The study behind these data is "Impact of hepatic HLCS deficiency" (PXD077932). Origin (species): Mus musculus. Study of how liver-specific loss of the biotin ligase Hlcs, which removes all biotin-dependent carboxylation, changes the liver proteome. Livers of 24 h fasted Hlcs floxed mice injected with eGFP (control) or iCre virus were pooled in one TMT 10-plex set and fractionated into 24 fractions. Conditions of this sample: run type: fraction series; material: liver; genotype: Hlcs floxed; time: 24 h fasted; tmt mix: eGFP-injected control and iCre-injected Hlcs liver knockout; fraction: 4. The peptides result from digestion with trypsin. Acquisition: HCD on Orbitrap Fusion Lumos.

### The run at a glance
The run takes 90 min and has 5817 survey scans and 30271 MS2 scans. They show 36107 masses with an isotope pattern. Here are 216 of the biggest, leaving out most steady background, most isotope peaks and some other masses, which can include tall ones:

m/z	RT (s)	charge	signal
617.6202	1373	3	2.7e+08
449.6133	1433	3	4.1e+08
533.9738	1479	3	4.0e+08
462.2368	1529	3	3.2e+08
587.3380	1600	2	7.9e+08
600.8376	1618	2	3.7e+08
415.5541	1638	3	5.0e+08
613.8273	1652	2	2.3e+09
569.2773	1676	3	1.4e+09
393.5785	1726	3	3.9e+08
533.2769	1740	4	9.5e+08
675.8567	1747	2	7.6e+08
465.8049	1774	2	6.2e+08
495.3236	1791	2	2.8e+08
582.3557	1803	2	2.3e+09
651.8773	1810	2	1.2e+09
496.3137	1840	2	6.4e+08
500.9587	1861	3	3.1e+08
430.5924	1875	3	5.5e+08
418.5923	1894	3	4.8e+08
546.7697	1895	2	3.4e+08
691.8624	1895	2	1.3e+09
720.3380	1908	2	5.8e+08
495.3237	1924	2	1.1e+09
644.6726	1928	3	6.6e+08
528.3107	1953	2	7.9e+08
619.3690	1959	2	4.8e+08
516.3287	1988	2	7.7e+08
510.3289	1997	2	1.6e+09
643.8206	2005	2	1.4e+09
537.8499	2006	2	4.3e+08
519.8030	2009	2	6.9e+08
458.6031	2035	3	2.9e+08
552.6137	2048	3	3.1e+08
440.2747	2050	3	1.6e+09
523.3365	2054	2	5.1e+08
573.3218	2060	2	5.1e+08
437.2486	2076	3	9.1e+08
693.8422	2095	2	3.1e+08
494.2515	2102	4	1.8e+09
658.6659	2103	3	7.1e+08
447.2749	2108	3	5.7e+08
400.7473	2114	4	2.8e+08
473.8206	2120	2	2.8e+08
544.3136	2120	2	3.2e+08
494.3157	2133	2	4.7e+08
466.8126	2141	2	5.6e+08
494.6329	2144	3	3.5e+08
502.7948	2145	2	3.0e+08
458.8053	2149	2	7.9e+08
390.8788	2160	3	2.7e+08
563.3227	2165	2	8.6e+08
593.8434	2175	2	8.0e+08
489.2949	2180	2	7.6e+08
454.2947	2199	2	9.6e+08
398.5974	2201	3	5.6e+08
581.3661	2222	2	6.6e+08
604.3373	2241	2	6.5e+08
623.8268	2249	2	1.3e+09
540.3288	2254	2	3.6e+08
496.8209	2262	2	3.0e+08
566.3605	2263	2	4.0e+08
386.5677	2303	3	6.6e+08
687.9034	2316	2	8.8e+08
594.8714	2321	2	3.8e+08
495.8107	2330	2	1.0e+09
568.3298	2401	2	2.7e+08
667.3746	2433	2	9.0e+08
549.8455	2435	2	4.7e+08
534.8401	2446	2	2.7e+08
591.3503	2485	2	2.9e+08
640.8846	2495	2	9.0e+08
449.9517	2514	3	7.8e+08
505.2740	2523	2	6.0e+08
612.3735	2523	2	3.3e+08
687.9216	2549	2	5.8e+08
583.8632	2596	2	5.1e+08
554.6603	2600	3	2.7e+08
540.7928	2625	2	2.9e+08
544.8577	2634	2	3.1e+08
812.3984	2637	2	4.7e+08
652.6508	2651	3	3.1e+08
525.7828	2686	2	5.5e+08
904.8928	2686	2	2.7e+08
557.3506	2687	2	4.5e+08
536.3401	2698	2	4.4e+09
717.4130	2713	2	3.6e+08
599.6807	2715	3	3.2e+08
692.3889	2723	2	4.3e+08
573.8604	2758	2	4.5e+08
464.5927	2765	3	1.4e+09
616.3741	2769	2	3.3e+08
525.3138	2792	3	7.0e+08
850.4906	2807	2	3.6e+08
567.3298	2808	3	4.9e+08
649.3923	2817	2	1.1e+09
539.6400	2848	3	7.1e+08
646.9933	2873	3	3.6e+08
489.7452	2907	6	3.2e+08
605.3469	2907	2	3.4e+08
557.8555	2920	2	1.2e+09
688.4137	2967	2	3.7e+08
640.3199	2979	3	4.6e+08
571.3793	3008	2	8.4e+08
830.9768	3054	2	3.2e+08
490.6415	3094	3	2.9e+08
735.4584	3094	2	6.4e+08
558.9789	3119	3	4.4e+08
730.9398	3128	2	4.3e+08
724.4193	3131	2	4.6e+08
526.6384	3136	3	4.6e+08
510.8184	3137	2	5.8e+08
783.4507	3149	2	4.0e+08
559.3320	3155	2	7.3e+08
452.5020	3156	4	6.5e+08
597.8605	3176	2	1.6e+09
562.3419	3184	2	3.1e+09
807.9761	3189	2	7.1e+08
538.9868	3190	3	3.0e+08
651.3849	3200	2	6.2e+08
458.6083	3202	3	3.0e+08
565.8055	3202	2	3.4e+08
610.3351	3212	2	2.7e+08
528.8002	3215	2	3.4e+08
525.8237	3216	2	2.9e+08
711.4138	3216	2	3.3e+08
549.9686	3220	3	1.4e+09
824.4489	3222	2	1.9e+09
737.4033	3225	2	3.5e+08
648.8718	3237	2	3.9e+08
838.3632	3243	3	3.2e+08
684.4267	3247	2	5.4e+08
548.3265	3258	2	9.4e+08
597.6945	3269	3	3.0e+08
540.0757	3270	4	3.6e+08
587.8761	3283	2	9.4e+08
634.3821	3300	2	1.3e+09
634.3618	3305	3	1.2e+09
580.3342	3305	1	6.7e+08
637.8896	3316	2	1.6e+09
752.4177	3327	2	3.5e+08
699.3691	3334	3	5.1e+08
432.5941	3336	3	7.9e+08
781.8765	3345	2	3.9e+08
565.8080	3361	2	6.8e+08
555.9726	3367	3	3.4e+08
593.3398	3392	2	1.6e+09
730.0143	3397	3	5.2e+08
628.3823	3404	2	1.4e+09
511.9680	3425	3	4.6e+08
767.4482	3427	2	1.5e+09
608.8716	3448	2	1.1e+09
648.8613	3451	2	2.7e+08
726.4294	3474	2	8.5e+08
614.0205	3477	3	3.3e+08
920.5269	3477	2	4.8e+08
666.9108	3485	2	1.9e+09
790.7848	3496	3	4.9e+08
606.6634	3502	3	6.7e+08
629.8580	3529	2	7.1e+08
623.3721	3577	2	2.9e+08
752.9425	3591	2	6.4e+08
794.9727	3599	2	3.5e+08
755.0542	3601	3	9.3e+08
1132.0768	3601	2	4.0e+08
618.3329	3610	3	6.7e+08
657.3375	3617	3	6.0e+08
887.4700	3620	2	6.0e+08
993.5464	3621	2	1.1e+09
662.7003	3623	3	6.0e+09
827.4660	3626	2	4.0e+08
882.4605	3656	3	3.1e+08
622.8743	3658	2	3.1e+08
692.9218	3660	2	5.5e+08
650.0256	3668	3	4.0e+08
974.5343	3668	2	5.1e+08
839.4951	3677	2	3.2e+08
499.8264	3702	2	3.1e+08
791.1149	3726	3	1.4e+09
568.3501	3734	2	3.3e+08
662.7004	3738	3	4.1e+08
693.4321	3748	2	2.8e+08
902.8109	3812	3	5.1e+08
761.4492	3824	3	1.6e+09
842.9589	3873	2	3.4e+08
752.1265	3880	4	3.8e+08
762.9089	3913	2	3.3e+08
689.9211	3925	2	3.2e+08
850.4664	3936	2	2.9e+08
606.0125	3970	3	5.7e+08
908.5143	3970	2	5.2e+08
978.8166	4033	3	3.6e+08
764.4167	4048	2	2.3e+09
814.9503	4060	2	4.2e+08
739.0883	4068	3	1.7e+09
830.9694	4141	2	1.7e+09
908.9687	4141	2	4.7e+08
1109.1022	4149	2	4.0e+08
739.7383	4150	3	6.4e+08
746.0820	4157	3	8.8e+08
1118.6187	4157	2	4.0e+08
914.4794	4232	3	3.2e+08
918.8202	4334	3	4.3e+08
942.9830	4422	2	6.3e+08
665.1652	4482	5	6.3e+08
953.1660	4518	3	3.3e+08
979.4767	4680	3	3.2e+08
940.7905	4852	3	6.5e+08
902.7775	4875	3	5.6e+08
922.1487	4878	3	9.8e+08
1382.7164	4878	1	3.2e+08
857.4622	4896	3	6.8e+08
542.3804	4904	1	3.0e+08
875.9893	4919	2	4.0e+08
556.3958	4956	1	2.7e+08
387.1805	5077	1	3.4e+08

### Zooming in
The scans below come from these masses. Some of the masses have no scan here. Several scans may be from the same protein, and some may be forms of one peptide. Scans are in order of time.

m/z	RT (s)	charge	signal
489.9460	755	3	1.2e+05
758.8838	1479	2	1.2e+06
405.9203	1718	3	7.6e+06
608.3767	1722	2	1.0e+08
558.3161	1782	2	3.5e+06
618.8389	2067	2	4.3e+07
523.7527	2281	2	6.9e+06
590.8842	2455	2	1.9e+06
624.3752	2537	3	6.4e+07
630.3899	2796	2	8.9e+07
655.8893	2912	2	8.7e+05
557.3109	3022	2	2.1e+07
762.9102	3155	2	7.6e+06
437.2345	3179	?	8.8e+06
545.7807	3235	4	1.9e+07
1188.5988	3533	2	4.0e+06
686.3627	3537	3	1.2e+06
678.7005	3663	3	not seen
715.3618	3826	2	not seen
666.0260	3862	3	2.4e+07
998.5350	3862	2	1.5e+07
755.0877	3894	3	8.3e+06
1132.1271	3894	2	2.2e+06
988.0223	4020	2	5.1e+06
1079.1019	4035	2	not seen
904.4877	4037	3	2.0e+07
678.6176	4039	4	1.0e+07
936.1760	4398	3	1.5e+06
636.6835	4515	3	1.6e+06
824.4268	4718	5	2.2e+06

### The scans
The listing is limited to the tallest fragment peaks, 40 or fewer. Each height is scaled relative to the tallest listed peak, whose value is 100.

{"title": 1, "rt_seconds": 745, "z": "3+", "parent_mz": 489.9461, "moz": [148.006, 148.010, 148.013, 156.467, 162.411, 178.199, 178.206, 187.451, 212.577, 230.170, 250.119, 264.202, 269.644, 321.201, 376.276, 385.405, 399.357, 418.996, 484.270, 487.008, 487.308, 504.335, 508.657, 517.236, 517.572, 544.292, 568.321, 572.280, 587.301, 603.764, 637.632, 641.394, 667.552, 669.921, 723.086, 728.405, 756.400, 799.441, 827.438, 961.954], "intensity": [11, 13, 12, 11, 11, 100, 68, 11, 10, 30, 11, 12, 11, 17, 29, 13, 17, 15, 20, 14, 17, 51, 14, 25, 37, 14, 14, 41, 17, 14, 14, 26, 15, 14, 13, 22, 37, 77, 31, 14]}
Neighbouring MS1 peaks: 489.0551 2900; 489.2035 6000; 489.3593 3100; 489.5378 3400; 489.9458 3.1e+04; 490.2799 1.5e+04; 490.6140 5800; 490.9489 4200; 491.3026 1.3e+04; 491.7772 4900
Explained peaks:
376.276: y1
504.335: y2
641.394: y3
321.201: y3²⁺
572.280: b5
756.400: b7
827.438: b8
487.308: y2-NH3
728.405: a7
799.441: a8
484.270: precursor-NH3³⁺
230.170: cleaved tag
Sequence: RAQSELAAHQK[TMT6plex], 99%
From: Proteasome subunit alpha type-1 (Psma1, Q9R1P4)

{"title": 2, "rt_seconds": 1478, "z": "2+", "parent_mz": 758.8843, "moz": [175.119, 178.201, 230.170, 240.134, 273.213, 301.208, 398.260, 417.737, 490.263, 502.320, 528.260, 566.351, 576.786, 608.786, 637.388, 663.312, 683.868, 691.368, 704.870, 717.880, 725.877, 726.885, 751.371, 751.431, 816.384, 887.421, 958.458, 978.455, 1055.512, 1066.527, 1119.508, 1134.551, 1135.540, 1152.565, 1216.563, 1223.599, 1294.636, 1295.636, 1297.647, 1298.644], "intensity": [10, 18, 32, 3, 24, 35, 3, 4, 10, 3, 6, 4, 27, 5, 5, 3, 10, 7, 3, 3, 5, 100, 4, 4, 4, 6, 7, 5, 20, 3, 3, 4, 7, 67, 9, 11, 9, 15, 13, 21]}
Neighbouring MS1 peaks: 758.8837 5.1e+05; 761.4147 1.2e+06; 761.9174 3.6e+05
Explained peaks:
175.119: y1
490.263: y4
1119.508: y10
1216.563: y11
608.786: y11²⁺
301.208: b1
398.260: b2
566.351: b4
637.388: b5
751.431: b6
816.384: y7-CH4SO
887.421: y8-CH4SO
958.458: y9-CH4SO
1055.512: y10-CH4SO
1152.565: y11-CH4SO
576.786: y11-CH4SO²⁺
273.213: a1
726.885: precursor-CH4SO²⁺
240.134: PAA internal
230.170: cleaved tag
Sequence: [TMT6plex]-APPAANM[Oxidation]ESVER, 99%
From: DDB1- and CUL4-associated factor 5 (Dcaf5, Q80T85)

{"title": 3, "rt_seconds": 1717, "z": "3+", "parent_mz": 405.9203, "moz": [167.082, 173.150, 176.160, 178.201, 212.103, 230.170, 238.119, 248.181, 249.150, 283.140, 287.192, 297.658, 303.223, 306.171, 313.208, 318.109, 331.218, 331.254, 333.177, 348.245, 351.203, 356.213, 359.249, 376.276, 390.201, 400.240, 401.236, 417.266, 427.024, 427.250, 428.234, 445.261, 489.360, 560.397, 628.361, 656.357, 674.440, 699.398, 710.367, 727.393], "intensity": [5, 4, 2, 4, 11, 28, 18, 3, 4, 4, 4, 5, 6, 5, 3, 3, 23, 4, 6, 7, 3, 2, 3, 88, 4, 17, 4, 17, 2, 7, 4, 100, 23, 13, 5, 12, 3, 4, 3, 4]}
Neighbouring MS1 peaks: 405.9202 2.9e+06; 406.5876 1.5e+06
Explained peaks:
376.276: y1
489.360: y2
560.397: y3
674.440: y4
331.218: b1
445.261: b2
656.357: b4
727.393: b5
359.249: y1-NH3
427.250: b2-H2O
428.234: b2-NH3
710.367: b5-NH3
303.223: a1
417.266: a2
628.361: a4
699.398: a5
212.103: NP internal
283.140: PNA internal
230.170: cleaved tag
Sequence: [TMT6plex]-TNPNAIK[TMT6plex], 99%
From: Phosphoenolpyruvate carboxykinase, cytosolic [GTP] (Pck1, Q9Z2V4)

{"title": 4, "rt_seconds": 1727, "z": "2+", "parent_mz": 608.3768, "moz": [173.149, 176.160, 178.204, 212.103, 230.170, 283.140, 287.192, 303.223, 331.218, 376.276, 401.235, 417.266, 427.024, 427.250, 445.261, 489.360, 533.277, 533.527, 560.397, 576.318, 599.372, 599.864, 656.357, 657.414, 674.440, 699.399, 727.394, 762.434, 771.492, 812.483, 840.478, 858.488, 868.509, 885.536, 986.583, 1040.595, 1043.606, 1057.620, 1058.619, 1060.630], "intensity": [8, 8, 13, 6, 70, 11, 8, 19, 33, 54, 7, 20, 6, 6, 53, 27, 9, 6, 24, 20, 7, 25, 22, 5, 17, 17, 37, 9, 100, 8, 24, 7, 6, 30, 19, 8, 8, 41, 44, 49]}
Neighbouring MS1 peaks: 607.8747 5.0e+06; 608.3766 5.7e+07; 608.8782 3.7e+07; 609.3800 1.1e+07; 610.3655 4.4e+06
The same neutral mass as scan 3, in a different charge state and at about the same time. The peaks in common include scan 3's b1, b2, b4, b5, y1, y2, y3 and y4.
Explained peaks:
376.276: y1
489.360: y2
560.397: y3
674.440: y4
771.492: y5
885.536: y6
331.218: b1
445.261: b2
656.357: b4
727.394: b5
840.478: b6
657.414: y4-NH3
868.509: y6-NH3
427.250: b2-H2O
303.223: a1
417.266: a2
699.399: a5
812.483: a6
599.372: precursor-H2O²⁺
599.864: precursor-NH3²⁺
212.103: NP internal
283.140: PNA internal
230.170: cleaved tag
Sequence: [TMT6plex]-TNPNAIK[TMT6plex], 99%
From: Phosphoenolpyruvate carboxykinase, cytosolic [GTP] (Pck1, Q9Z2V4)

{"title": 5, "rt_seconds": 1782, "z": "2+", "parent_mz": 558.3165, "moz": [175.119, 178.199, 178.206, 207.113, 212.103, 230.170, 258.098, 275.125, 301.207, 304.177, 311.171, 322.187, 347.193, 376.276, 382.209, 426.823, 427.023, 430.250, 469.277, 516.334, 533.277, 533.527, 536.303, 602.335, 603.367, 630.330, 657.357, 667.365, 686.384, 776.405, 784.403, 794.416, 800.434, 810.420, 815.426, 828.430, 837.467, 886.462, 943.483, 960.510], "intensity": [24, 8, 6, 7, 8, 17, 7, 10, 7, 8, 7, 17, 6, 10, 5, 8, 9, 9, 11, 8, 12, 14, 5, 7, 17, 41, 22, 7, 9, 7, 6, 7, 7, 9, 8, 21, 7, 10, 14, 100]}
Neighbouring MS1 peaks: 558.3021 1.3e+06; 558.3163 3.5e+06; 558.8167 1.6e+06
Explained peaks:
175.119: y1
686.384: y6
815.426: y7
301.207: b1
430.250: b2
630.330: b4
828.430: b6
469.277: y4-NH3
810.420: b6-H2O
602.335: a4
800.434: a6
230.170: cleaved tag
Sequence: [TMT6plex]-AEEAPTLR, 99%
From: Protein disulfide-isomerase A2 (Pdia2, D3Z6P0)

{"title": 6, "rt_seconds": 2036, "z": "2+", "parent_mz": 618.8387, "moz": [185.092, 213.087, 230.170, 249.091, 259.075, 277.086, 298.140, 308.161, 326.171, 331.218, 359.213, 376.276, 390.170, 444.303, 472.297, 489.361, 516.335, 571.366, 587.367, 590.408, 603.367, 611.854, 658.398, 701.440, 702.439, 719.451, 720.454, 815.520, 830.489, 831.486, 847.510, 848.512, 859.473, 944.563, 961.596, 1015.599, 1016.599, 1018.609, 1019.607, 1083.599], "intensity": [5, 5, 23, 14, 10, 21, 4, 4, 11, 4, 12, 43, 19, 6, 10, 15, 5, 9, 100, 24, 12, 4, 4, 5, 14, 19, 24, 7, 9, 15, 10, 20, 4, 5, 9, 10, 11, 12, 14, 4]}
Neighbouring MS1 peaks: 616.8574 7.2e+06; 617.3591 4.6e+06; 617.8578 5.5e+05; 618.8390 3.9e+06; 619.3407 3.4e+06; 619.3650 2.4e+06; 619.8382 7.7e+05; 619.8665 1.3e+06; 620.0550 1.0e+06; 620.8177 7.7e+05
Explained peaks:
376.276: y1
489.361: y2
590.408: y3
719.451: y4
847.510: y5
277.086: b2
390.170: b3
701.440: y4-H2O
830.489: y5-NH3
213.087: b2-CH4SO
259.075: b2-H2O
326.171: b3-CH4SO
249.091: a2
230.170: cleaved tag
Sequence: M[Oxidation]ELQETIK[TMT6plex], 99%
From: NADH dehydrogenase [ubiquinone] 1 alpha subcomplex subunit 6 (Ndufa6, Q9CQZ5)

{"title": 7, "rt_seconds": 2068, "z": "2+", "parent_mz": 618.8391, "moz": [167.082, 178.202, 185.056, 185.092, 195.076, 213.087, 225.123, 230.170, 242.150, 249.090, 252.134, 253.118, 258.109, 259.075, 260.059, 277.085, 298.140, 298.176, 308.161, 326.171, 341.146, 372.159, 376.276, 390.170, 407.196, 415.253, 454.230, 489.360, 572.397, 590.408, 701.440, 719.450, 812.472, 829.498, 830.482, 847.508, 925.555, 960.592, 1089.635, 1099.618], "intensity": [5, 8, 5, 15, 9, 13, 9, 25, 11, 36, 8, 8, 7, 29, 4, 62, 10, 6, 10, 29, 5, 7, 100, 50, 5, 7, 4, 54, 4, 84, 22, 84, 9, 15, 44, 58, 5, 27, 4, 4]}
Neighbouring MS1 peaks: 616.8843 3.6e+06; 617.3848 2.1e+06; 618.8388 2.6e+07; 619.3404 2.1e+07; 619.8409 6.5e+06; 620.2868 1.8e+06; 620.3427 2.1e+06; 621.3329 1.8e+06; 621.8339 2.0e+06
Same precursor as scan 6. Recurring here: that scan's b2, b3, y1, y2, y3, y4 and y5.
Explained peaks:
376.276: y1
489.360: y2
590.408: y3
719.450: y4
847.508: y5
960.592: y6
1089.635: y7
277.085: b2
390.170: b3
572.397: y3-H2O
701.440: y4-H2O
829.498: y5-H2O
830.482: y5-NH3
415.253: y5-H2O²⁺
213.087: b2-CH4SO
259.075: b2-H2O
326.171: b3-CH4SO
372.159: b3-H2O
454.230: b4-CH4SO
249.090: a2
242.150: LQ internal
258.109: QE internal
230.170: cleaved tag
Sequence: M[Oxidation]ELQETIK[TMT6plex], 99%
From: NADH dehydrogenase [ubiquinone] 1 alpha subcomplex subunit 6 (Ndufa6, Q9CQZ5)

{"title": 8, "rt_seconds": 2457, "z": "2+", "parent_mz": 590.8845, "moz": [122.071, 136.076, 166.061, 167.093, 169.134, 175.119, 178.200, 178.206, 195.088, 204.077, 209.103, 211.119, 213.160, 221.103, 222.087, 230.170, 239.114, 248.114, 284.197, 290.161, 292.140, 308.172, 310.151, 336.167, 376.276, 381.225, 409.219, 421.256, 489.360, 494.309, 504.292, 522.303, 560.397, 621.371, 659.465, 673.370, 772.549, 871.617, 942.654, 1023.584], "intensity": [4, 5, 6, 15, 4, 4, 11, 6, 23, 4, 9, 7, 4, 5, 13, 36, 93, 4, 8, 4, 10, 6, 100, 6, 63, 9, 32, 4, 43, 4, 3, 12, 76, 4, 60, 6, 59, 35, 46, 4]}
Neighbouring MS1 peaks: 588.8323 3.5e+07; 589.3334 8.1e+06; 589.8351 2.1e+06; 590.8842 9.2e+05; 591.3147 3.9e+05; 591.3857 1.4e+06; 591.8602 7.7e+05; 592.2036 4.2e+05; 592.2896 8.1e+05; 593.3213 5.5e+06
Explained peaks:
376.276: y1
489.360: y2
560.397: y3
659.465: y4
772.549: y5
871.617: y6
942.654: y7
239.114: b2
310.151: b3
409.219: b4
522.303: b5
621.371: b6
221.103: b2-H2O
292.140: b3-H2O
504.292: b5-H2O
211.119: a2
381.225: a4
494.309: a5
209.103: HA internal
213.160: VL internal
284.197: AVL internal
308.172: HAV internal
421.256: HAVL internal
230.170: cleaved tag
Sequence: THAVLVALK[TMT6plex], 99%
From: Proteasome subunit alpha type-1 (Psma1, Q9R1P4)

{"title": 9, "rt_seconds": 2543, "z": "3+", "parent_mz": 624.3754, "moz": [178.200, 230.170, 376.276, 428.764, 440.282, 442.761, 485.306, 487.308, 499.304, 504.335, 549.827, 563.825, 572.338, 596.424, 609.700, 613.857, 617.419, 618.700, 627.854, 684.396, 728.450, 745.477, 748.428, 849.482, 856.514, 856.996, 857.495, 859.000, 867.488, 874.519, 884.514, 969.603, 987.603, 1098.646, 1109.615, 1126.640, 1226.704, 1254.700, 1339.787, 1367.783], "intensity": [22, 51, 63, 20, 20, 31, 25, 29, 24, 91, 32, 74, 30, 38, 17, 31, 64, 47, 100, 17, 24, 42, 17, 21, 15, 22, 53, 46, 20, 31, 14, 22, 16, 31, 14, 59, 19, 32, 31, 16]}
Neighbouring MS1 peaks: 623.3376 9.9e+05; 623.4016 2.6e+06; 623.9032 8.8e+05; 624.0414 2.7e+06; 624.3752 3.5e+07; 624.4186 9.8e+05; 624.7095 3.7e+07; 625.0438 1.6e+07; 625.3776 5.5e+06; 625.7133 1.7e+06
Explained peaks:
376.276: y1
504.335: y2
617.419: y3
487.308: b3
1254.700: b10
627.854: b10²⁺
1367.783: b11
684.396: b11²⁺
748.428: b12²⁺
1226.704: a10
1339.787: a11
618.700: precursor-NH3³⁺
230.170: cleaved tag
Sequence: [TMT6plex]-GSLRQSPLEGLQK[TMT6plex], 35%
From: Cell death regulator Aven (Aven, Q9D9K3), if the peptide is right

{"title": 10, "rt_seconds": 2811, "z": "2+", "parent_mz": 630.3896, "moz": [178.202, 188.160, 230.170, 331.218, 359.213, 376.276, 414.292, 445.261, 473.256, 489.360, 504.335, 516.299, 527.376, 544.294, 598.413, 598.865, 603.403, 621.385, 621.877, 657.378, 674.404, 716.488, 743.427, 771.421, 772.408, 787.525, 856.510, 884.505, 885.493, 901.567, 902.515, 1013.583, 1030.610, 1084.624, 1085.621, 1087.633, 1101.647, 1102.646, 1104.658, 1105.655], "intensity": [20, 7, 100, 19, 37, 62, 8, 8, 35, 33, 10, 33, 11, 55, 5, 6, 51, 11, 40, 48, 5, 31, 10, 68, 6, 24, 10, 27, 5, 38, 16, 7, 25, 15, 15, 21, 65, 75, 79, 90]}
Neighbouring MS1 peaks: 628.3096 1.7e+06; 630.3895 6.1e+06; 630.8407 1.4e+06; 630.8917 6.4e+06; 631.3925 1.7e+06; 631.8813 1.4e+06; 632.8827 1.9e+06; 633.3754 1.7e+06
Explained peaks:
376.276: y1
489.360: y2
603.403: y3
716.488: y4
787.525: y5
901.567: y6
359.213: b1
473.256: b2
544.294: b3
657.378: b4
771.421: b5
884.505: b6
331.218: a1
445.261: a2
516.299: a3
743.427: a5
856.510: a6
621.385: precursor-H2O²⁺
621.877: precursor-NH3²⁺
230.170: cleaved tag
Sequence: [TMT6plex]-ENALNLK[TMT6plex], 99%
From: Phosphoenolpyruvate carboxykinase, cytosolic [GTP] (Pck1, Q9Z2V4)

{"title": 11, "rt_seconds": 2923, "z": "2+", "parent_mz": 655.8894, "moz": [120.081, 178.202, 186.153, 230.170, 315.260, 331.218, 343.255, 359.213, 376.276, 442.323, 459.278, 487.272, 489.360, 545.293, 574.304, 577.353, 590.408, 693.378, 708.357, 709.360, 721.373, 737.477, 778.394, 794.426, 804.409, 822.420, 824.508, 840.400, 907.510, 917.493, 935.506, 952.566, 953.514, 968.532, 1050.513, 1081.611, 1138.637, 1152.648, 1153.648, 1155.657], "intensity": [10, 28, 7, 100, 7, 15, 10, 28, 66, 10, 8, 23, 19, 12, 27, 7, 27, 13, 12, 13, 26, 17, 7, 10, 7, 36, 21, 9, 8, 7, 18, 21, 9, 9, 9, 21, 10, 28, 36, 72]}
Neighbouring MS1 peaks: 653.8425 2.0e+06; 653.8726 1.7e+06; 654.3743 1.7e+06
Explained peaks:
376.276: y1
489.360: y2
590.408: y3
737.477: y4
824.508: y5
952.566: y6
359.213: b1
487.272: b2
574.304: b3
721.373: b4
822.420: b5
935.506: b6
804.409: b5-H2O
917.493: b6-H2O
331.218: a1
459.278: a2
693.378: a4
794.426: a5
907.510: a6
120.081: imm(F)
230.170: cleaved tag
Sequence: [TMT6plex]-EQSFTIK[TMT6plex], 90%

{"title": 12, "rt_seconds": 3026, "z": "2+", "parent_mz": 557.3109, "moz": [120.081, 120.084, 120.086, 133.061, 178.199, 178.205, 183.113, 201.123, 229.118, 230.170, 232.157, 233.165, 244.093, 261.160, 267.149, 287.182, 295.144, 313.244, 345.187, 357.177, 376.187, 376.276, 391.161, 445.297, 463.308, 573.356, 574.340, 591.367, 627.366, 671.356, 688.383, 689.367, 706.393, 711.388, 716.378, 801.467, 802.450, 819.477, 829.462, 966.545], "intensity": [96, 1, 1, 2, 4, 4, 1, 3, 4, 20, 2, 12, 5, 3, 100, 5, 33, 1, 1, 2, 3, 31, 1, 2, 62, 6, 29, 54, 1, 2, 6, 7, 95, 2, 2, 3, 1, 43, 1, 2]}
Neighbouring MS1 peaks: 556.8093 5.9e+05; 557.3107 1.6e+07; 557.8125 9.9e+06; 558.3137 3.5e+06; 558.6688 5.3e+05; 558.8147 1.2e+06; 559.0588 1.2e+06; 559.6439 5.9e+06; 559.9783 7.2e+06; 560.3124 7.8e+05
Explained peaks:
376.276: y1
463.308: y2
591.367: y3
706.393: y4
819.477: y5
966.545: y6
295.144: b2
445.297: y2-H2O
573.356: y3-H2O
574.340: y3-NH3
688.383: y4-H2O
689.367: y4-NH3
345.187: y4-NH3²⁺
801.467: y5-H2O
802.450: y5-NH3
267.149: a2
201.123: ID-CO internal
229.118: ID internal
233.165: FI-CO internal
244.093: DQ internal
261.160: FI internal
357.177: IDQ internal
376.187: FID internal
120.081: imm(F)
230.170: cleaved tag
Sequence: FFIDQSK[TMT6plex], 99%
From: Heat shock protein 75 kDa, mitochondrial (Trap1, Q9CQN1)

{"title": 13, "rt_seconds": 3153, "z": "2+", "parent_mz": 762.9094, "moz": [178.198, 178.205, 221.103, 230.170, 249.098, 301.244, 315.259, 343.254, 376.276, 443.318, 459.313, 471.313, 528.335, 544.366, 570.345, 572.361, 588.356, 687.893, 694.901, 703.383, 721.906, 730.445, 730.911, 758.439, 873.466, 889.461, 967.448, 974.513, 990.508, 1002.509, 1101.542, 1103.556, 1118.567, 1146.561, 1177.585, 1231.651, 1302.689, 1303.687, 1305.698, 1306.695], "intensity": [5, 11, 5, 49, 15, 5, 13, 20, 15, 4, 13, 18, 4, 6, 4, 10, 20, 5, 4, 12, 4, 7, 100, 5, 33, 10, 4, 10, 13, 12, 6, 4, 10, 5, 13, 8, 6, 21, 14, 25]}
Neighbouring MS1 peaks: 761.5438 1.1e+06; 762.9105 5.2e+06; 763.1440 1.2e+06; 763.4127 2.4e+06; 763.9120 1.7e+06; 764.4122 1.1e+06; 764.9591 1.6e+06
Explained peaks:
376.276: y1
343.254: b1
471.313: b2
572.361: b3
758.439: b4
873.466: b5
1002.509: b6
459.313: y2-CH4SO
588.356: y3-CH4SO
703.383: y4-CH4SO
889.461: y5-CH4SO
990.508: y6-CH4SO
1118.567: y7-CH4SO
315.259: a1
443.318: a2
544.366: a3
730.445: a4
974.513: a6
730.911: precursor-CH4SO²⁺
230.170: cleaved tag
Sequence: [TMT6plex]-LQTWDEM[Oxidation]K[TMT6plex], 99%
From: Antiviral innate immune response receptor RIG-I (Rigi, Q6Q899)

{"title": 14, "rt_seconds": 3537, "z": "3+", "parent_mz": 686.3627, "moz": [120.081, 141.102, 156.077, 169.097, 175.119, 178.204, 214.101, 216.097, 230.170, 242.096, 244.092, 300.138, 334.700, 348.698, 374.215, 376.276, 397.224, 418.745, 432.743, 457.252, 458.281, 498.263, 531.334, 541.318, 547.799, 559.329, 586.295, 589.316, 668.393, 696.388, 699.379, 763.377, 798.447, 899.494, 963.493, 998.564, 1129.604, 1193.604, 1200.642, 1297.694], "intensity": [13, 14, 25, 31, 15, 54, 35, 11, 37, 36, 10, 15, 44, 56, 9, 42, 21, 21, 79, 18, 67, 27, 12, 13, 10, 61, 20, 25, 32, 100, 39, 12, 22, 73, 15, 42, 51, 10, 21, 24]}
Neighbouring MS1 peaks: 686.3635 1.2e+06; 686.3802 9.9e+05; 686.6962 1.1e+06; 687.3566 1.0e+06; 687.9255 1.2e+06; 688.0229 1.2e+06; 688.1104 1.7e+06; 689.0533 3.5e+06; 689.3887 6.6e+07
Explained peaks:
175.119: y1
374.215: y4
763.377: y7
963.493: y9
1193.604: y11
458.281: b2
559.329: b3
696.388: b4
348.698: b4²⁺
397.224: b5²⁺
432.743: b6²⁺
498.263: b7²⁺
547.799: b8²⁺
457.252: y5-CH4SO
586.295: y6-CH4SO
699.379: y7-CH4SO
798.447: y8-CH4SO
899.494: y9-CH4SO
998.564: y10-CH4SO
1129.604: y11-CH4SO
1200.642: y12-CH4SO
1297.694: y13-CH4SO
541.318: b3-H2O
589.316: b9-H2O²⁺
531.334: a3
668.393: a4
141.102: PA-CO internal
169.097: PA internal
300.138: PAM internal
230.170: cleaved tag
Sequence: [TMT6plex]-LDTHPAMVTVLEM[Oxidation]GAAR, 99%
From: Heat shock protein 75 kDa, mitochondrial (Trap1, Q9CQN1)

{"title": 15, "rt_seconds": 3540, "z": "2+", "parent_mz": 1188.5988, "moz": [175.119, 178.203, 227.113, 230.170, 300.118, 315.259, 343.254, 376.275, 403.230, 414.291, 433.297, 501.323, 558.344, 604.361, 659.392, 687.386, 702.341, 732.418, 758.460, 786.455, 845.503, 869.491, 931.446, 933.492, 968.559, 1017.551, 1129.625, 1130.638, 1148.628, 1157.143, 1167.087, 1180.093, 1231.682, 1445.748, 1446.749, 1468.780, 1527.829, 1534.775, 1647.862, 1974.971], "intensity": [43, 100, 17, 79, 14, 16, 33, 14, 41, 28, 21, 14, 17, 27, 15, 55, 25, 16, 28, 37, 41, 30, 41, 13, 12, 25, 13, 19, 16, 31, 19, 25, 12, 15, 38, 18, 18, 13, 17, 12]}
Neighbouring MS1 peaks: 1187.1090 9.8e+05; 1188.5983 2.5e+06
Explained peaks:
175.119: y1
403.230: y3
702.341: y6
1445.748: y13
931.446: b8
227.113: b2-NH3
1180.093: precursor-NH3²⁺
Sequence: SRTEQLTDSTEISLLPSDIDR, 60%
From: Glycerol-3-phosphate dehydrogenase, mitochondrial (Gpd2, Q64521), if the peptide is right

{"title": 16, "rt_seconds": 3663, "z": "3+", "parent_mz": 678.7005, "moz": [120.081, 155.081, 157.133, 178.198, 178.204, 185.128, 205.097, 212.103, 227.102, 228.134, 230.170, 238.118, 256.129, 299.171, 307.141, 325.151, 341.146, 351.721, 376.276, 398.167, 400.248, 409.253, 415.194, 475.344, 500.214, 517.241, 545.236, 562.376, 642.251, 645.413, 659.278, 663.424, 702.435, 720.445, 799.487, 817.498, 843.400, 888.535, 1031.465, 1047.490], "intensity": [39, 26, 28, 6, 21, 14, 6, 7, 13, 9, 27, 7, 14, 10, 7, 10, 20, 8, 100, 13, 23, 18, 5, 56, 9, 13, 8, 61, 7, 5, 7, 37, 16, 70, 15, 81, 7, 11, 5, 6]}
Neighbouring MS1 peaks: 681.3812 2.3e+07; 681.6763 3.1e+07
Explained peaks:
376.276: y1
475.344: y2
562.376: y3
663.424: y4
720.445: y5
817.498: y6
409.253: y6²⁺
888.535: y7
185.128: b2
299.171: b3
843.400: b8
1047.490: b10
645.413: y4-H2O
702.435: y5-H2O
351.721: y5-H2O²⁺
799.487: y6-H2O
400.248: y6-H2O²⁺
157.133: a2
155.081: PG internal
205.097: GF internal
212.103: NP internal
227.102: PE internal
228.134: IN internal
238.118: PGT-H2O internal
256.129: PGT internal
341.146: NPE internal
398.167: PENG internal
545.236: PENGF internal
120.081: imm(F)
230.170: cleaved tag
Sequence: AINPENGFFGVAPGTSVK[TMT6plex], 99%
From: Phosphoenolpyruvate carboxykinase, cytosolic [GTP] (Pck1, Q9Z2V4)

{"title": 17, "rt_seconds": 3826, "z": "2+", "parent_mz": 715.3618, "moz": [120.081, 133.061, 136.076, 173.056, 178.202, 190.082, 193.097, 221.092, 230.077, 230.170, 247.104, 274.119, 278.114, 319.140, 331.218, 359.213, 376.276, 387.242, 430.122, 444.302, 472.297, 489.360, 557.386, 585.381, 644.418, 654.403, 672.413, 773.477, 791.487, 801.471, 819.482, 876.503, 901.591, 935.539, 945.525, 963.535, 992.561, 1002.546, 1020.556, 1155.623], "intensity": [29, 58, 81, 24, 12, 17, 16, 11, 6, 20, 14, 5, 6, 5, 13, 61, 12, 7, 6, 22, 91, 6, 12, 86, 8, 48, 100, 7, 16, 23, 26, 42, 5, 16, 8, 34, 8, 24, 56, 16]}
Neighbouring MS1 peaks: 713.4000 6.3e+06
Explained peaks:
133.061: y1
190.082: y2
247.104: y3
359.213: b1
472.297: b2
585.381: b3
672.413: b4
819.482: b5
876.503: b6
963.535: b7
1020.556: b8
173.056: y2-NH3
230.077: y3-NH3
654.403: b4-H2O
801.471: b5-H2O
945.525: b7-H2O
1002.546: b8-H2O
331.218: a1
444.302: a2
557.386: a3
644.418: a4
791.487: a5
935.539: a7
992.561: a8
193.097: GY-CO internal
221.092: GY internal
278.114: GYG internal
120.081: imm(F)
136.076: imm(Y)
230.170: cleaved tag
Sequence: [TMT6plex]-EIISFGSGYGGN, 99%
From: Phosphoenolpyruvate carboxykinase, cytosolic [GTP] (Pck1, Q9Z2V4)

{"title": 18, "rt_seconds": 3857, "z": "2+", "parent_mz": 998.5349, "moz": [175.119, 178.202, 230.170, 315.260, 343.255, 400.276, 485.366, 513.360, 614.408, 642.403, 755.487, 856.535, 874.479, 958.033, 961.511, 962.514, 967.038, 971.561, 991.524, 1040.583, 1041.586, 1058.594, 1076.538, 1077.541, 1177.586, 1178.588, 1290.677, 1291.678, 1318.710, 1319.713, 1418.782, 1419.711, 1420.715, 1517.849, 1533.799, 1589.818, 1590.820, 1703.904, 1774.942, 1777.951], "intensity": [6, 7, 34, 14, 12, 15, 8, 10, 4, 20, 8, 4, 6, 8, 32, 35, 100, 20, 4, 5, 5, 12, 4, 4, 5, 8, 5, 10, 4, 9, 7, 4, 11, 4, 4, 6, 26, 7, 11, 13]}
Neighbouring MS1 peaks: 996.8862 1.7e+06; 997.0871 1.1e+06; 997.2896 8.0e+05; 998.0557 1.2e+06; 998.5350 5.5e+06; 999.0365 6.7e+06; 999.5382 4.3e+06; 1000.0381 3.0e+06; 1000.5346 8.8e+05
Explained peaks:
175.119: y1
343.255: b1
400.276: b2
513.360: b3
642.403: b4
755.487: b5
856.535: b6
971.561: b7
1058.594: b8
1318.710: b10
874.479: y8-CH4SO
961.511: y9-CH4SO
1076.538: y10-CH4SO
1177.586: y11-CH4SO
1290.677: y12-CH4SO
1419.711: y13-CH4SO
1589.818: y15-CH4SO
1040.583: b8-H2O
315.260: a1
485.366: a3
614.408: a4
230.170: cleaved tag
962.514: y9-CH4SO iso1
1041.586: b8-H2O iso1
1077.541: y10-CH4SO iso1
Sequence: [TMT6plex]-IGIELTDSPYVVASM[Oxidation]R, 99%
From: Phosphoenolpyruvate carboxykinase, cytosolic [GTP] (Pck1, Q9Z2V4)

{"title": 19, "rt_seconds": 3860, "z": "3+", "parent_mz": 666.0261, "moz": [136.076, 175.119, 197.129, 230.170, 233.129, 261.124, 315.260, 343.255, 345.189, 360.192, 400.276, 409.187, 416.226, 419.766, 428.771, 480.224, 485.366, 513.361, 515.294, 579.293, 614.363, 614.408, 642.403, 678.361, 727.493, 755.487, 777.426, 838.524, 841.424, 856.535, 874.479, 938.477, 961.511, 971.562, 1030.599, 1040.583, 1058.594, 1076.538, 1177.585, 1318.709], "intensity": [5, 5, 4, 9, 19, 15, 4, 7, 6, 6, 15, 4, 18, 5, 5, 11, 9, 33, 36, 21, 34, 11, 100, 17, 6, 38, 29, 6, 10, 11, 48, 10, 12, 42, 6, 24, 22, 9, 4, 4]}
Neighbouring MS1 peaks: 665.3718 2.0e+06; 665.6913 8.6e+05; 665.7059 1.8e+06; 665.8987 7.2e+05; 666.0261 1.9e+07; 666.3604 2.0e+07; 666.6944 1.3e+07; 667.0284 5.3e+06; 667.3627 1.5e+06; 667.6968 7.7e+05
Same neutral mass as scan 18, at another charge and at about the same time. Recurring here: that scan's b3, b4, b5, b6, b7, b8, b10 and y1.
Explained peaks:
175.119: y1
409.187: y3
480.224: y4
579.293: y5
678.361: y6
841.424: y7
938.477: y8
343.255: b1
400.276: b2
513.361: b3
642.403: b4
755.487: b5
856.535: b6
971.562: b7
1058.594: b8
1318.709: b10
345.189: y3-CH4SO
416.226: y4-CH4SO
515.294: y5-CH4SO
614.363: y6-CH4SO
777.426: y7-CH4SO
874.479: y8-CH4SO
961.511: y9-CH4SO
1076.538: y10-CH4SO
1177.585: y11-CH4SO
838.524: b6-H2O
1040.583: b8-H2O
315.260: a1
485.366: a3
614.408: a4
727.493: a5
1030.599: a8
233.129: PY-CO internal
261.124: PY internal
360.192: PYV internal
136.076: imm(Y)
230.170: cleaved tag
Sequence: [TMT6plex]-IGIELTDSPYVVASM[Oxidation]R, 99%
From: Phosphoenolpyruvate carboxykinase, cytosolic [GTP] (Pck1, Q9Z2V4)

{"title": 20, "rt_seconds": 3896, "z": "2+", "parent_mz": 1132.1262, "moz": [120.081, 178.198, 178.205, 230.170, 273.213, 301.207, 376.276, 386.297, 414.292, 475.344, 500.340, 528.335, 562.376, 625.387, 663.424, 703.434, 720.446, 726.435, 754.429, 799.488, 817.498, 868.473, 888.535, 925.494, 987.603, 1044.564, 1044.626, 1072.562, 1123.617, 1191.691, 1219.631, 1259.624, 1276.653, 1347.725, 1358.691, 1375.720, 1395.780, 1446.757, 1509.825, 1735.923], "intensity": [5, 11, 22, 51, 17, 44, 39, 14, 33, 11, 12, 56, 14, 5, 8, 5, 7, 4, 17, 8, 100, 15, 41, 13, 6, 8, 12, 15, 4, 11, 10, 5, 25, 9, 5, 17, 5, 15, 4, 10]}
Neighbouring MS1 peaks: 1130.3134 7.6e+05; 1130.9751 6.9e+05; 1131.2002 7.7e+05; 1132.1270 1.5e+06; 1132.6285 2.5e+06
Relative to scan 16, the neutral mass is about 229.16 Da heavier. Recurring here: that scan's y1, y2, y3, y4, y5, y6 and y7. Moved by the same mass: that scan's b2 to 414.292, b3 to 528.335, b8 to 1072.562, b10 to 1276.653.
Explained peaks:
376.276: y1
475.344: y2
562.376: y3
663.424: y4
720.446: y5
817.498: y6
888.535: y7
987.603: y8
1044.626: y9
1191.691: y10
1395.780: y12
1509.825: y13
1735.923: y15
301.207: b1
414.292: b2
528.335: b3
625.387: b4
754.429: b5
868.473: b6
925.494: b7
1072.562: b8
1219.631: b9
1276.653: b10
1375.720: b11
1446.757: b12
799.488: y6-H2O
1259.624: b10-NH3
1358.691: b11-NH3
273.213: a1
386.297: a2
500.340: a3
726.435: a5
1044.564: a8
1347.725: a11
1123.617: precursor-NH3²⁺
120.081: imm(F)
230.170: cleaved tag
Sequence: [TMT6plex]-AINPENGFFGVAPGTSVK[TMT6plex], 99%
From: Phosphoenolpyruvate carboxykinase, cytosolic [GTP] (Pck1, Q9Z2V4)

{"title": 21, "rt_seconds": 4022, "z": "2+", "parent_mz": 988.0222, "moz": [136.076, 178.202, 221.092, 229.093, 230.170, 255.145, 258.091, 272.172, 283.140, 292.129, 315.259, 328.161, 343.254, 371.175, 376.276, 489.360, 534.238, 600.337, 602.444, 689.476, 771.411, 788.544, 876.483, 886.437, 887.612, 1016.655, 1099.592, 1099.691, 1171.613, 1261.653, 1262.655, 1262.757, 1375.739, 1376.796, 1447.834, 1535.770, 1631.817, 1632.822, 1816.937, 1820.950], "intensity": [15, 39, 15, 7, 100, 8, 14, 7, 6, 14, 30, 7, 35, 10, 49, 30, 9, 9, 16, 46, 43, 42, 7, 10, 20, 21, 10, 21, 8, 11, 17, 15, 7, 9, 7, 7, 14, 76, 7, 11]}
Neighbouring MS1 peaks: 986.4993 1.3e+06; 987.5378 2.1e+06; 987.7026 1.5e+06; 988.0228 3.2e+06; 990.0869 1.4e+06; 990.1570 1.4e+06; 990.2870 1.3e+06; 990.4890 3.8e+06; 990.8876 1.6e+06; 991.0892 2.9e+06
Explained peaks:
376.276: y1
489.360: y2
602.444: y3
689.476: y4
788.544: y5
887.612: y6
1016.655: y7
221.092: b2
292.129: b3
1099.691: y8-CH4SO
1262.757: y9-CH4SO
1376.796: y10-CH4SO
1447.834: y11-CH4SO
1535.770: b15-CH4SO
136.076: imm(Y)
230.170: cleaved tag
Sequence: YGAATANYM[Oxidation]EVVSLLK[TMT6plex], 99%
From: Glycerol-3-phosphate dehydrogenase, mitochondrial (Gpd2, Q64521)

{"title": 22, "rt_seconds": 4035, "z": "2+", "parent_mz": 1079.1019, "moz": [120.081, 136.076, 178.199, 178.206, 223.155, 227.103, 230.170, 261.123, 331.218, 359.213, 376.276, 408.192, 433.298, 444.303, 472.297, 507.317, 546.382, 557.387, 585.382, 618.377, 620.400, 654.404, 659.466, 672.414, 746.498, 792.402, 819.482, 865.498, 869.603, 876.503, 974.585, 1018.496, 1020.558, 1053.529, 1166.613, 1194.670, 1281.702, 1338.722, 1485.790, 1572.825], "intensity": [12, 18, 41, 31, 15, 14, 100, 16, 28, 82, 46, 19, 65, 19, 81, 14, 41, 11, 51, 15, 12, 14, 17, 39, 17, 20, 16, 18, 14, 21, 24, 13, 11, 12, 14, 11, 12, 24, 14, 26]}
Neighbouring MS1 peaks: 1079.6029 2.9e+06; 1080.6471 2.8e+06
Against scan 17, the neutral mass is about 727.48 Da heavier. Shared peaks include that scan's b1, b2, b3, b4, b5, b6 and b8. Moved by the same mass: that scan's y3 to 974.585 (y8 here).
Explained peaks:
376.276: y1
433.298: y2
546.382: y3
659.466: y4
746.498: y5
974.585: y8
1194.670: y10
1281.702: y11
1338.722: y12
1485.790: y13
1572.825: y14
359.213: b1
472.297: b2
585.382: b3
672.414: b4
819.482: b5
876.503: b6
1020.558: b8
654.404: b4-H2O
331.218: a1
444.303: a2
557.387: a3
120.081: imm(F)
136.076: imm(Y)
230.170: cleaved tag
Sequence: [TMT6plex]-EIISFGSGYGGNSLLGK[TMT6plex], 99%
From: Phosphoenolpyruvate carboxykinase, cytosolic [GTP] (Pck1, Q9Z2V4)

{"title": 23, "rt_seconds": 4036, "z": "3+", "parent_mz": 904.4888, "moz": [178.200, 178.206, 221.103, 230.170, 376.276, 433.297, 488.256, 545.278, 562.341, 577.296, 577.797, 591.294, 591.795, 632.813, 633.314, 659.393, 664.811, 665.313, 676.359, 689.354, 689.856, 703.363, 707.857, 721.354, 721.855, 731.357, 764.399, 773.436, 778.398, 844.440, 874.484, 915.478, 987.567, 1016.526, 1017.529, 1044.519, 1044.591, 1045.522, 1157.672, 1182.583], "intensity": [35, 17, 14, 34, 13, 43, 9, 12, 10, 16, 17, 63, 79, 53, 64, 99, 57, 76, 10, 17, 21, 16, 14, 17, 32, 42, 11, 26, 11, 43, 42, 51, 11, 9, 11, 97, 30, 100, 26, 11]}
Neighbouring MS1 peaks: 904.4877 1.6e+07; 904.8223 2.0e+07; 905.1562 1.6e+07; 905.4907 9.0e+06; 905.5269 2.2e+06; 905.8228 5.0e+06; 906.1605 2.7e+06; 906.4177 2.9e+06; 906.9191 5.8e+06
Explained peaks:
376.276: y1
433.297: y2
562.341: y3
659.393: y4
773.436: y5
874.484: y6
987.567: y7
1044.591: y8
1157.672: y9
488.256: b2
545.278: b3
731.357: b4
844.440: b5
915.478: b6
1044.519: b7
591.294: b8²⁺
664.811: b9²⁺
721.354: b10²⁺
703.363: a4
1016.526: a7
230.170: cleaved tag
591.795: b8²⁺ iso1
665.313: b9²⁺ iso1
1017.529: a7 iso1
1045.522: b7 iso1
Sequence: [TMT6plex]-EEGWLAEHM[Oxidation]LILGITNPEGK[TMT6plex], 99%
From: Phosphoenolpyruvate carboxykinase, cytosolic [GTP] (Pck1, Q9Z2V4)

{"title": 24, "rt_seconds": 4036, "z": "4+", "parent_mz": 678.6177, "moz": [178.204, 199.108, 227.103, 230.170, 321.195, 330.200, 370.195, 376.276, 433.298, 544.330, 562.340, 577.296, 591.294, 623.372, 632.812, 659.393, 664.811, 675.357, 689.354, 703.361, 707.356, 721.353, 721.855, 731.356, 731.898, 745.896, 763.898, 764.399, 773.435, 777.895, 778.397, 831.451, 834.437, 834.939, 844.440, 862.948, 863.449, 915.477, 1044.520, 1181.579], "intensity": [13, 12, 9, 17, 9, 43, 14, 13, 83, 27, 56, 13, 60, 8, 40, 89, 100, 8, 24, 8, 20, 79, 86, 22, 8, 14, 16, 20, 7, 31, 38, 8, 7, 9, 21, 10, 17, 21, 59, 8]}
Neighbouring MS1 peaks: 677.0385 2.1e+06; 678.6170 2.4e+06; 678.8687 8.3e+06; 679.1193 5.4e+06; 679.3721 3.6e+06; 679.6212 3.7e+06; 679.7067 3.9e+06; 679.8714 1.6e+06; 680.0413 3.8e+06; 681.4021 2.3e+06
The same neutral mass as scan 23, at another charge and at about the same time. Recurring here: scan 23's b8²⁺, b9²⁺, b10²⁺, y1, y2, y3, y4 and y5.
Explained peaks:
376.276: y1
433.298: y2
562.340: y3
659.393: y4
330.200: y4²⁺
773.435: y5
731.356: b4
844.440: b5
915.477: b6
1044.520: b7
1181.579: b8
591.294: b8²⁺
664.811: b9²⁺
721.353: b10²⁺
777.895: b11²⁺
834.437: b12²⁺
862.948: b13²⁺
544.330: y3-H2O
321.195: y4-H2O²⁺
703.361: a4
199.108: PE-CO internal
227.103: PE internal
230.170: cleaved tag
721.855: b10²⁺ iso1
778.397: b11²⁺ iso1
834.939: b12²⁺ iso1
863.449: b13²⁺ iso1
Sequence: [TMT6plex]-EEGWLAEHM[Oxidation]LILGITNPEGK[TMT6plex], 99%
From: Phosphoenolpyruvate carboxykinase, cytosolic [GTP] (Pck1, Q9Z2V4)

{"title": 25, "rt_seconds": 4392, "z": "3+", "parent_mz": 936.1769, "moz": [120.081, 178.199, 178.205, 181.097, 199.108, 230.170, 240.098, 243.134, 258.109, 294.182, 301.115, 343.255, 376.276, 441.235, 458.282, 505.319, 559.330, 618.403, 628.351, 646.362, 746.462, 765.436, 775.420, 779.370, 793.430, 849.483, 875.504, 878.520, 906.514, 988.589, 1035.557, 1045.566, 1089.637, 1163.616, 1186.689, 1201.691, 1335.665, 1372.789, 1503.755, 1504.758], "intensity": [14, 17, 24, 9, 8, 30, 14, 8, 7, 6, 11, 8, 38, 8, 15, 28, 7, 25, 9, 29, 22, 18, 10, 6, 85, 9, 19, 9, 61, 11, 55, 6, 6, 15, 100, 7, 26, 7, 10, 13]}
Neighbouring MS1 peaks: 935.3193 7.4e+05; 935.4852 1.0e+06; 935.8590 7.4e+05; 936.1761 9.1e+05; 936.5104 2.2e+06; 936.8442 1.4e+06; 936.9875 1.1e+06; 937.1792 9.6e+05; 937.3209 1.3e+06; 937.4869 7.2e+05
Explained peaks:
376.276: y1
505.319: y2
618.403: y3
746.462: y4
875.504: y5
988.589: y6
1089.637: y7
1186.689: y8
1372.789: y10
343.255: b1
458.282: b2
559.330: b3
646.362: b4
793.430: b5
906.514: b6
1035.557: b7
1163.616: b8
1335.665: b10
628.351: b4-H2O
775.420: b5-H2O
1503.755: b12-H2O
765.436: a5
878.520: a6
181.097: PT-H2O internal
199.108: PT internal
240.098: EQ-H2O internal
243.134: LE internal
258.109: EQ internal
301.115: QGD internal
441.235: PTLE internal
120.081: imm(F)
230.170: cleaved tag
1504.758: b12-H2O iso1
Sequence: [TMT6plex]-LDTSFLEQGDVSVPTLEQLEK[TMT6plex], 99%
From: Mevalonate kinase (Mvk, Q9R008)

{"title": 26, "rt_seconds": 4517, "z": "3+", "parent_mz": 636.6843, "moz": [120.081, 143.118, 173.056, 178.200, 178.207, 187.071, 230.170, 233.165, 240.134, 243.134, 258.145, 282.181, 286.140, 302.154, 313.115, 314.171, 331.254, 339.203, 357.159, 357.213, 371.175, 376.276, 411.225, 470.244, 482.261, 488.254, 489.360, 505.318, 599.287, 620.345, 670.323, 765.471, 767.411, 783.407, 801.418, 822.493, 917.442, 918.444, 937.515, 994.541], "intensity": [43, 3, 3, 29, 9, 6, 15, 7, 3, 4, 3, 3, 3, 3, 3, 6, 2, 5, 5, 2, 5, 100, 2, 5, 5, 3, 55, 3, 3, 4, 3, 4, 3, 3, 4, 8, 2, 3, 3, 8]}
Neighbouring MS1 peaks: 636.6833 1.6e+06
Explained peaks:
376.276: y1
489.360: y2
765.471: y4
822.493: y5
937.515: y6
994.541: y7
302.154: b3
488.254: b5
801.418: b8
371.175: b4-H2O
470.244: b5-H2O
783.407: b8-H2O
173.056: GD internal
187.071: GE internal
240.134: GIS-H2O internal
243.134: LE internal
258.145: GIS internal
286.140: LGD internal
314.171: LEA internal
357.213: GISV internal
120.081: imm(F)
230.170: cleaved tag
Sequence: MGISVLEALGDGEFIK[TMT6plex], 99%
From: Phosphoenolpyruvate carboxykinase, cytosolic [GTP] (Pck1, Q9Z2V4)

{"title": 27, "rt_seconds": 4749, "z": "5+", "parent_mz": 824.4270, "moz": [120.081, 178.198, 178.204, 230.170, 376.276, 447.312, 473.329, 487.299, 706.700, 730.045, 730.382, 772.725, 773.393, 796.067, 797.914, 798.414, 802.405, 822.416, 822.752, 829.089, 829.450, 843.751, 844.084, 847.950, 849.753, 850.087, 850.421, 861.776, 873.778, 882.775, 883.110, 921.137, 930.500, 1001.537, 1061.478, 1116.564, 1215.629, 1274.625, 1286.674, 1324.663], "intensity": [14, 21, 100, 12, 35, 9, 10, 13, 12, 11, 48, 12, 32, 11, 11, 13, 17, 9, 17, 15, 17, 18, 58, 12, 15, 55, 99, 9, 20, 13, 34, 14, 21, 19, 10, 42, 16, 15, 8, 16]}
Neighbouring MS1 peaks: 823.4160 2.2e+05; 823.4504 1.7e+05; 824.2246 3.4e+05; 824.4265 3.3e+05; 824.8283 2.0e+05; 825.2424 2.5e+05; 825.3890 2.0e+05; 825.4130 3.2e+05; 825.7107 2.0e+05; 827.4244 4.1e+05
Explained peaks:
487.299: y5
730.382: y7
829.450: y8
930.500: y9
1001.537: y10
1116.564: y11
1215.629: y12
1286.674: y13
797.914: b10²⁺
772.725: b17³⁺
849.753: b20³⁺
882.775: b21³⁺
120.081: imm(F)
230.170: cleaved tag
798.414: b10²⁺ iso1
850.087: b20³⁺ iso1
850.421: b20³⁺ iso2
883.110: b21³⁺ iso1
Sequence: [TMT6plex]-M[Oxidation]K[TMT6plex]PEFESAAEVLHGDAESSGVLAAVDATVNEALAGR as its M+2 isotope, 85%
From: Protein disulfide-isomerase A5 (Pdia5, Q921X9)

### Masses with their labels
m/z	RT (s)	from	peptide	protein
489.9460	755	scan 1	RAQSELAAHQK[TMT6plex]	Psma1
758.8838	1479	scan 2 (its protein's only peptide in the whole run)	[TMT6plex]-APPAANM[Oxidation]ESVER	Dcaf5 (rests on one peptide)
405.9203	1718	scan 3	[TMT6plex]-TNPNAIK[TMT6plex]	Pck1
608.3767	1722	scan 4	[TMT6plex]-TNPNAIK[TMT6plex]	Pck1
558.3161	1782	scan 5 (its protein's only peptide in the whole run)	[TMT6plex]-AEEAPTLR	Pdia2 (rests on one peptide)
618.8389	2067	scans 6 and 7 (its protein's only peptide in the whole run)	M[Oxidation]ELQETIK[TMT6plex]	Ndufa6 (rests on one peptide)
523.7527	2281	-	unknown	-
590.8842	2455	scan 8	THAVLVALK[TMT6plex]	Psma1
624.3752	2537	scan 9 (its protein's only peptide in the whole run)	[TMT6plex]-GSLRQSPLEGLQK[TMT6plex] (only a guess)	Aven, if the peptide is right (rests on one peptide)
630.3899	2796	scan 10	[TMT6plex]-ENALNLK[TMT6plex]	Pck1
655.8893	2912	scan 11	[TMT6plex]-EQSFTIK[TMT6plex]	-
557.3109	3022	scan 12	FFIDQSK[TMT6plex]	Trap1
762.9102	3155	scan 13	[TMT6plex]-LQTWDEM[Oxidation]K[TMT6plex]	Rigi
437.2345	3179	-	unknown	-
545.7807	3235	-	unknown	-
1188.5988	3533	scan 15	SRTEQLTDSTEISLLPSDIDR (uncertain)	Gpd2, if the peptide is right
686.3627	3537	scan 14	[TMT6plex]-LDTHPAMVTVLEM[Oxidation]GAAR	Trap1
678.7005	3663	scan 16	AINPENGFFGVAPGTSVK[TMT6plex]	Pck1
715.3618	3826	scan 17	[TMT6plex]-EIISFGSGYGGN	Pck1
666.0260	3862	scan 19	[TMT6plex]-IGIELTDSPYVVASM[Oxidation]R	Pck1
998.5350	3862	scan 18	[TMT6plex]-IGIELTDSPYVVASM[Oxidation]R	Pck1
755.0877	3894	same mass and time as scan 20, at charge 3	[TMT6plex]-AINPENGFFGVAPGTSVK[TMT6plex]	Pck1
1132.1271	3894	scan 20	[TMT6plex]-AINPENGFFGVAPGTSVK[TMT6plex]	Pck1
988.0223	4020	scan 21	YGAATANYM[Oxidation]EVVSLLK[TMT6plex]	Gpd2
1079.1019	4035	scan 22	[TMT6plex]-EIISFGSGYGGNSLLGK[TMT6plex]	Pck1
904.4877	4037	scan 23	[TMT6plex]-EEGWLAEHM[Oxidation]LILGITNPEGK[TMT6plex]	Pck1
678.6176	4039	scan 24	[TMT6plex]-EEGWLAEHM[Oxidation]LILGITNPEGK[TMT6plex]	Pck1
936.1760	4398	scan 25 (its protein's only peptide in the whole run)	[TMT6plex]-LDTSFLEQGDVSVPTLEQLEK[TMT6plex]	Mvk (rests on one peptide)
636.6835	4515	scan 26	MGISVLEALGDGEFIK[TMT6plex]	Pck1
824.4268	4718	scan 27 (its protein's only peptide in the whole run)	[TMT6plex]-M[Oxidation]K[TMT6plex]PEFESAAEVLHGDAESSGVLAAVDATVNEALAGR as its M+2 isotope	Pdia5 (rests on one peptide)

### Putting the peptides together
- Scans 1 and 8: 2 peptides of Proteasome subunit alpha type-1 (Psma1, Q9R1P4). These scans cover residues 42-61 of its 263 residues.
- Scans 3, 4, 10, 16, 17, 18, 19, 20, 22, 23, 24 and 26: 8 peptides of Phosphoenolpyruvate carboxykinase, cytosolic [GTP] (Pck1, Q9Z2V4). These scans cover residues 156-171, 176-191, 227-243, 257-276, 325-349 and 561-567 of its 622 residues.
- Scans 12 and 14: 2 peptides of Heat shock protein 75 kDa, mitochondrial (Trap1, Q9CQN1). These scans cover residues 427-433 and 605-621 of its 706 residues.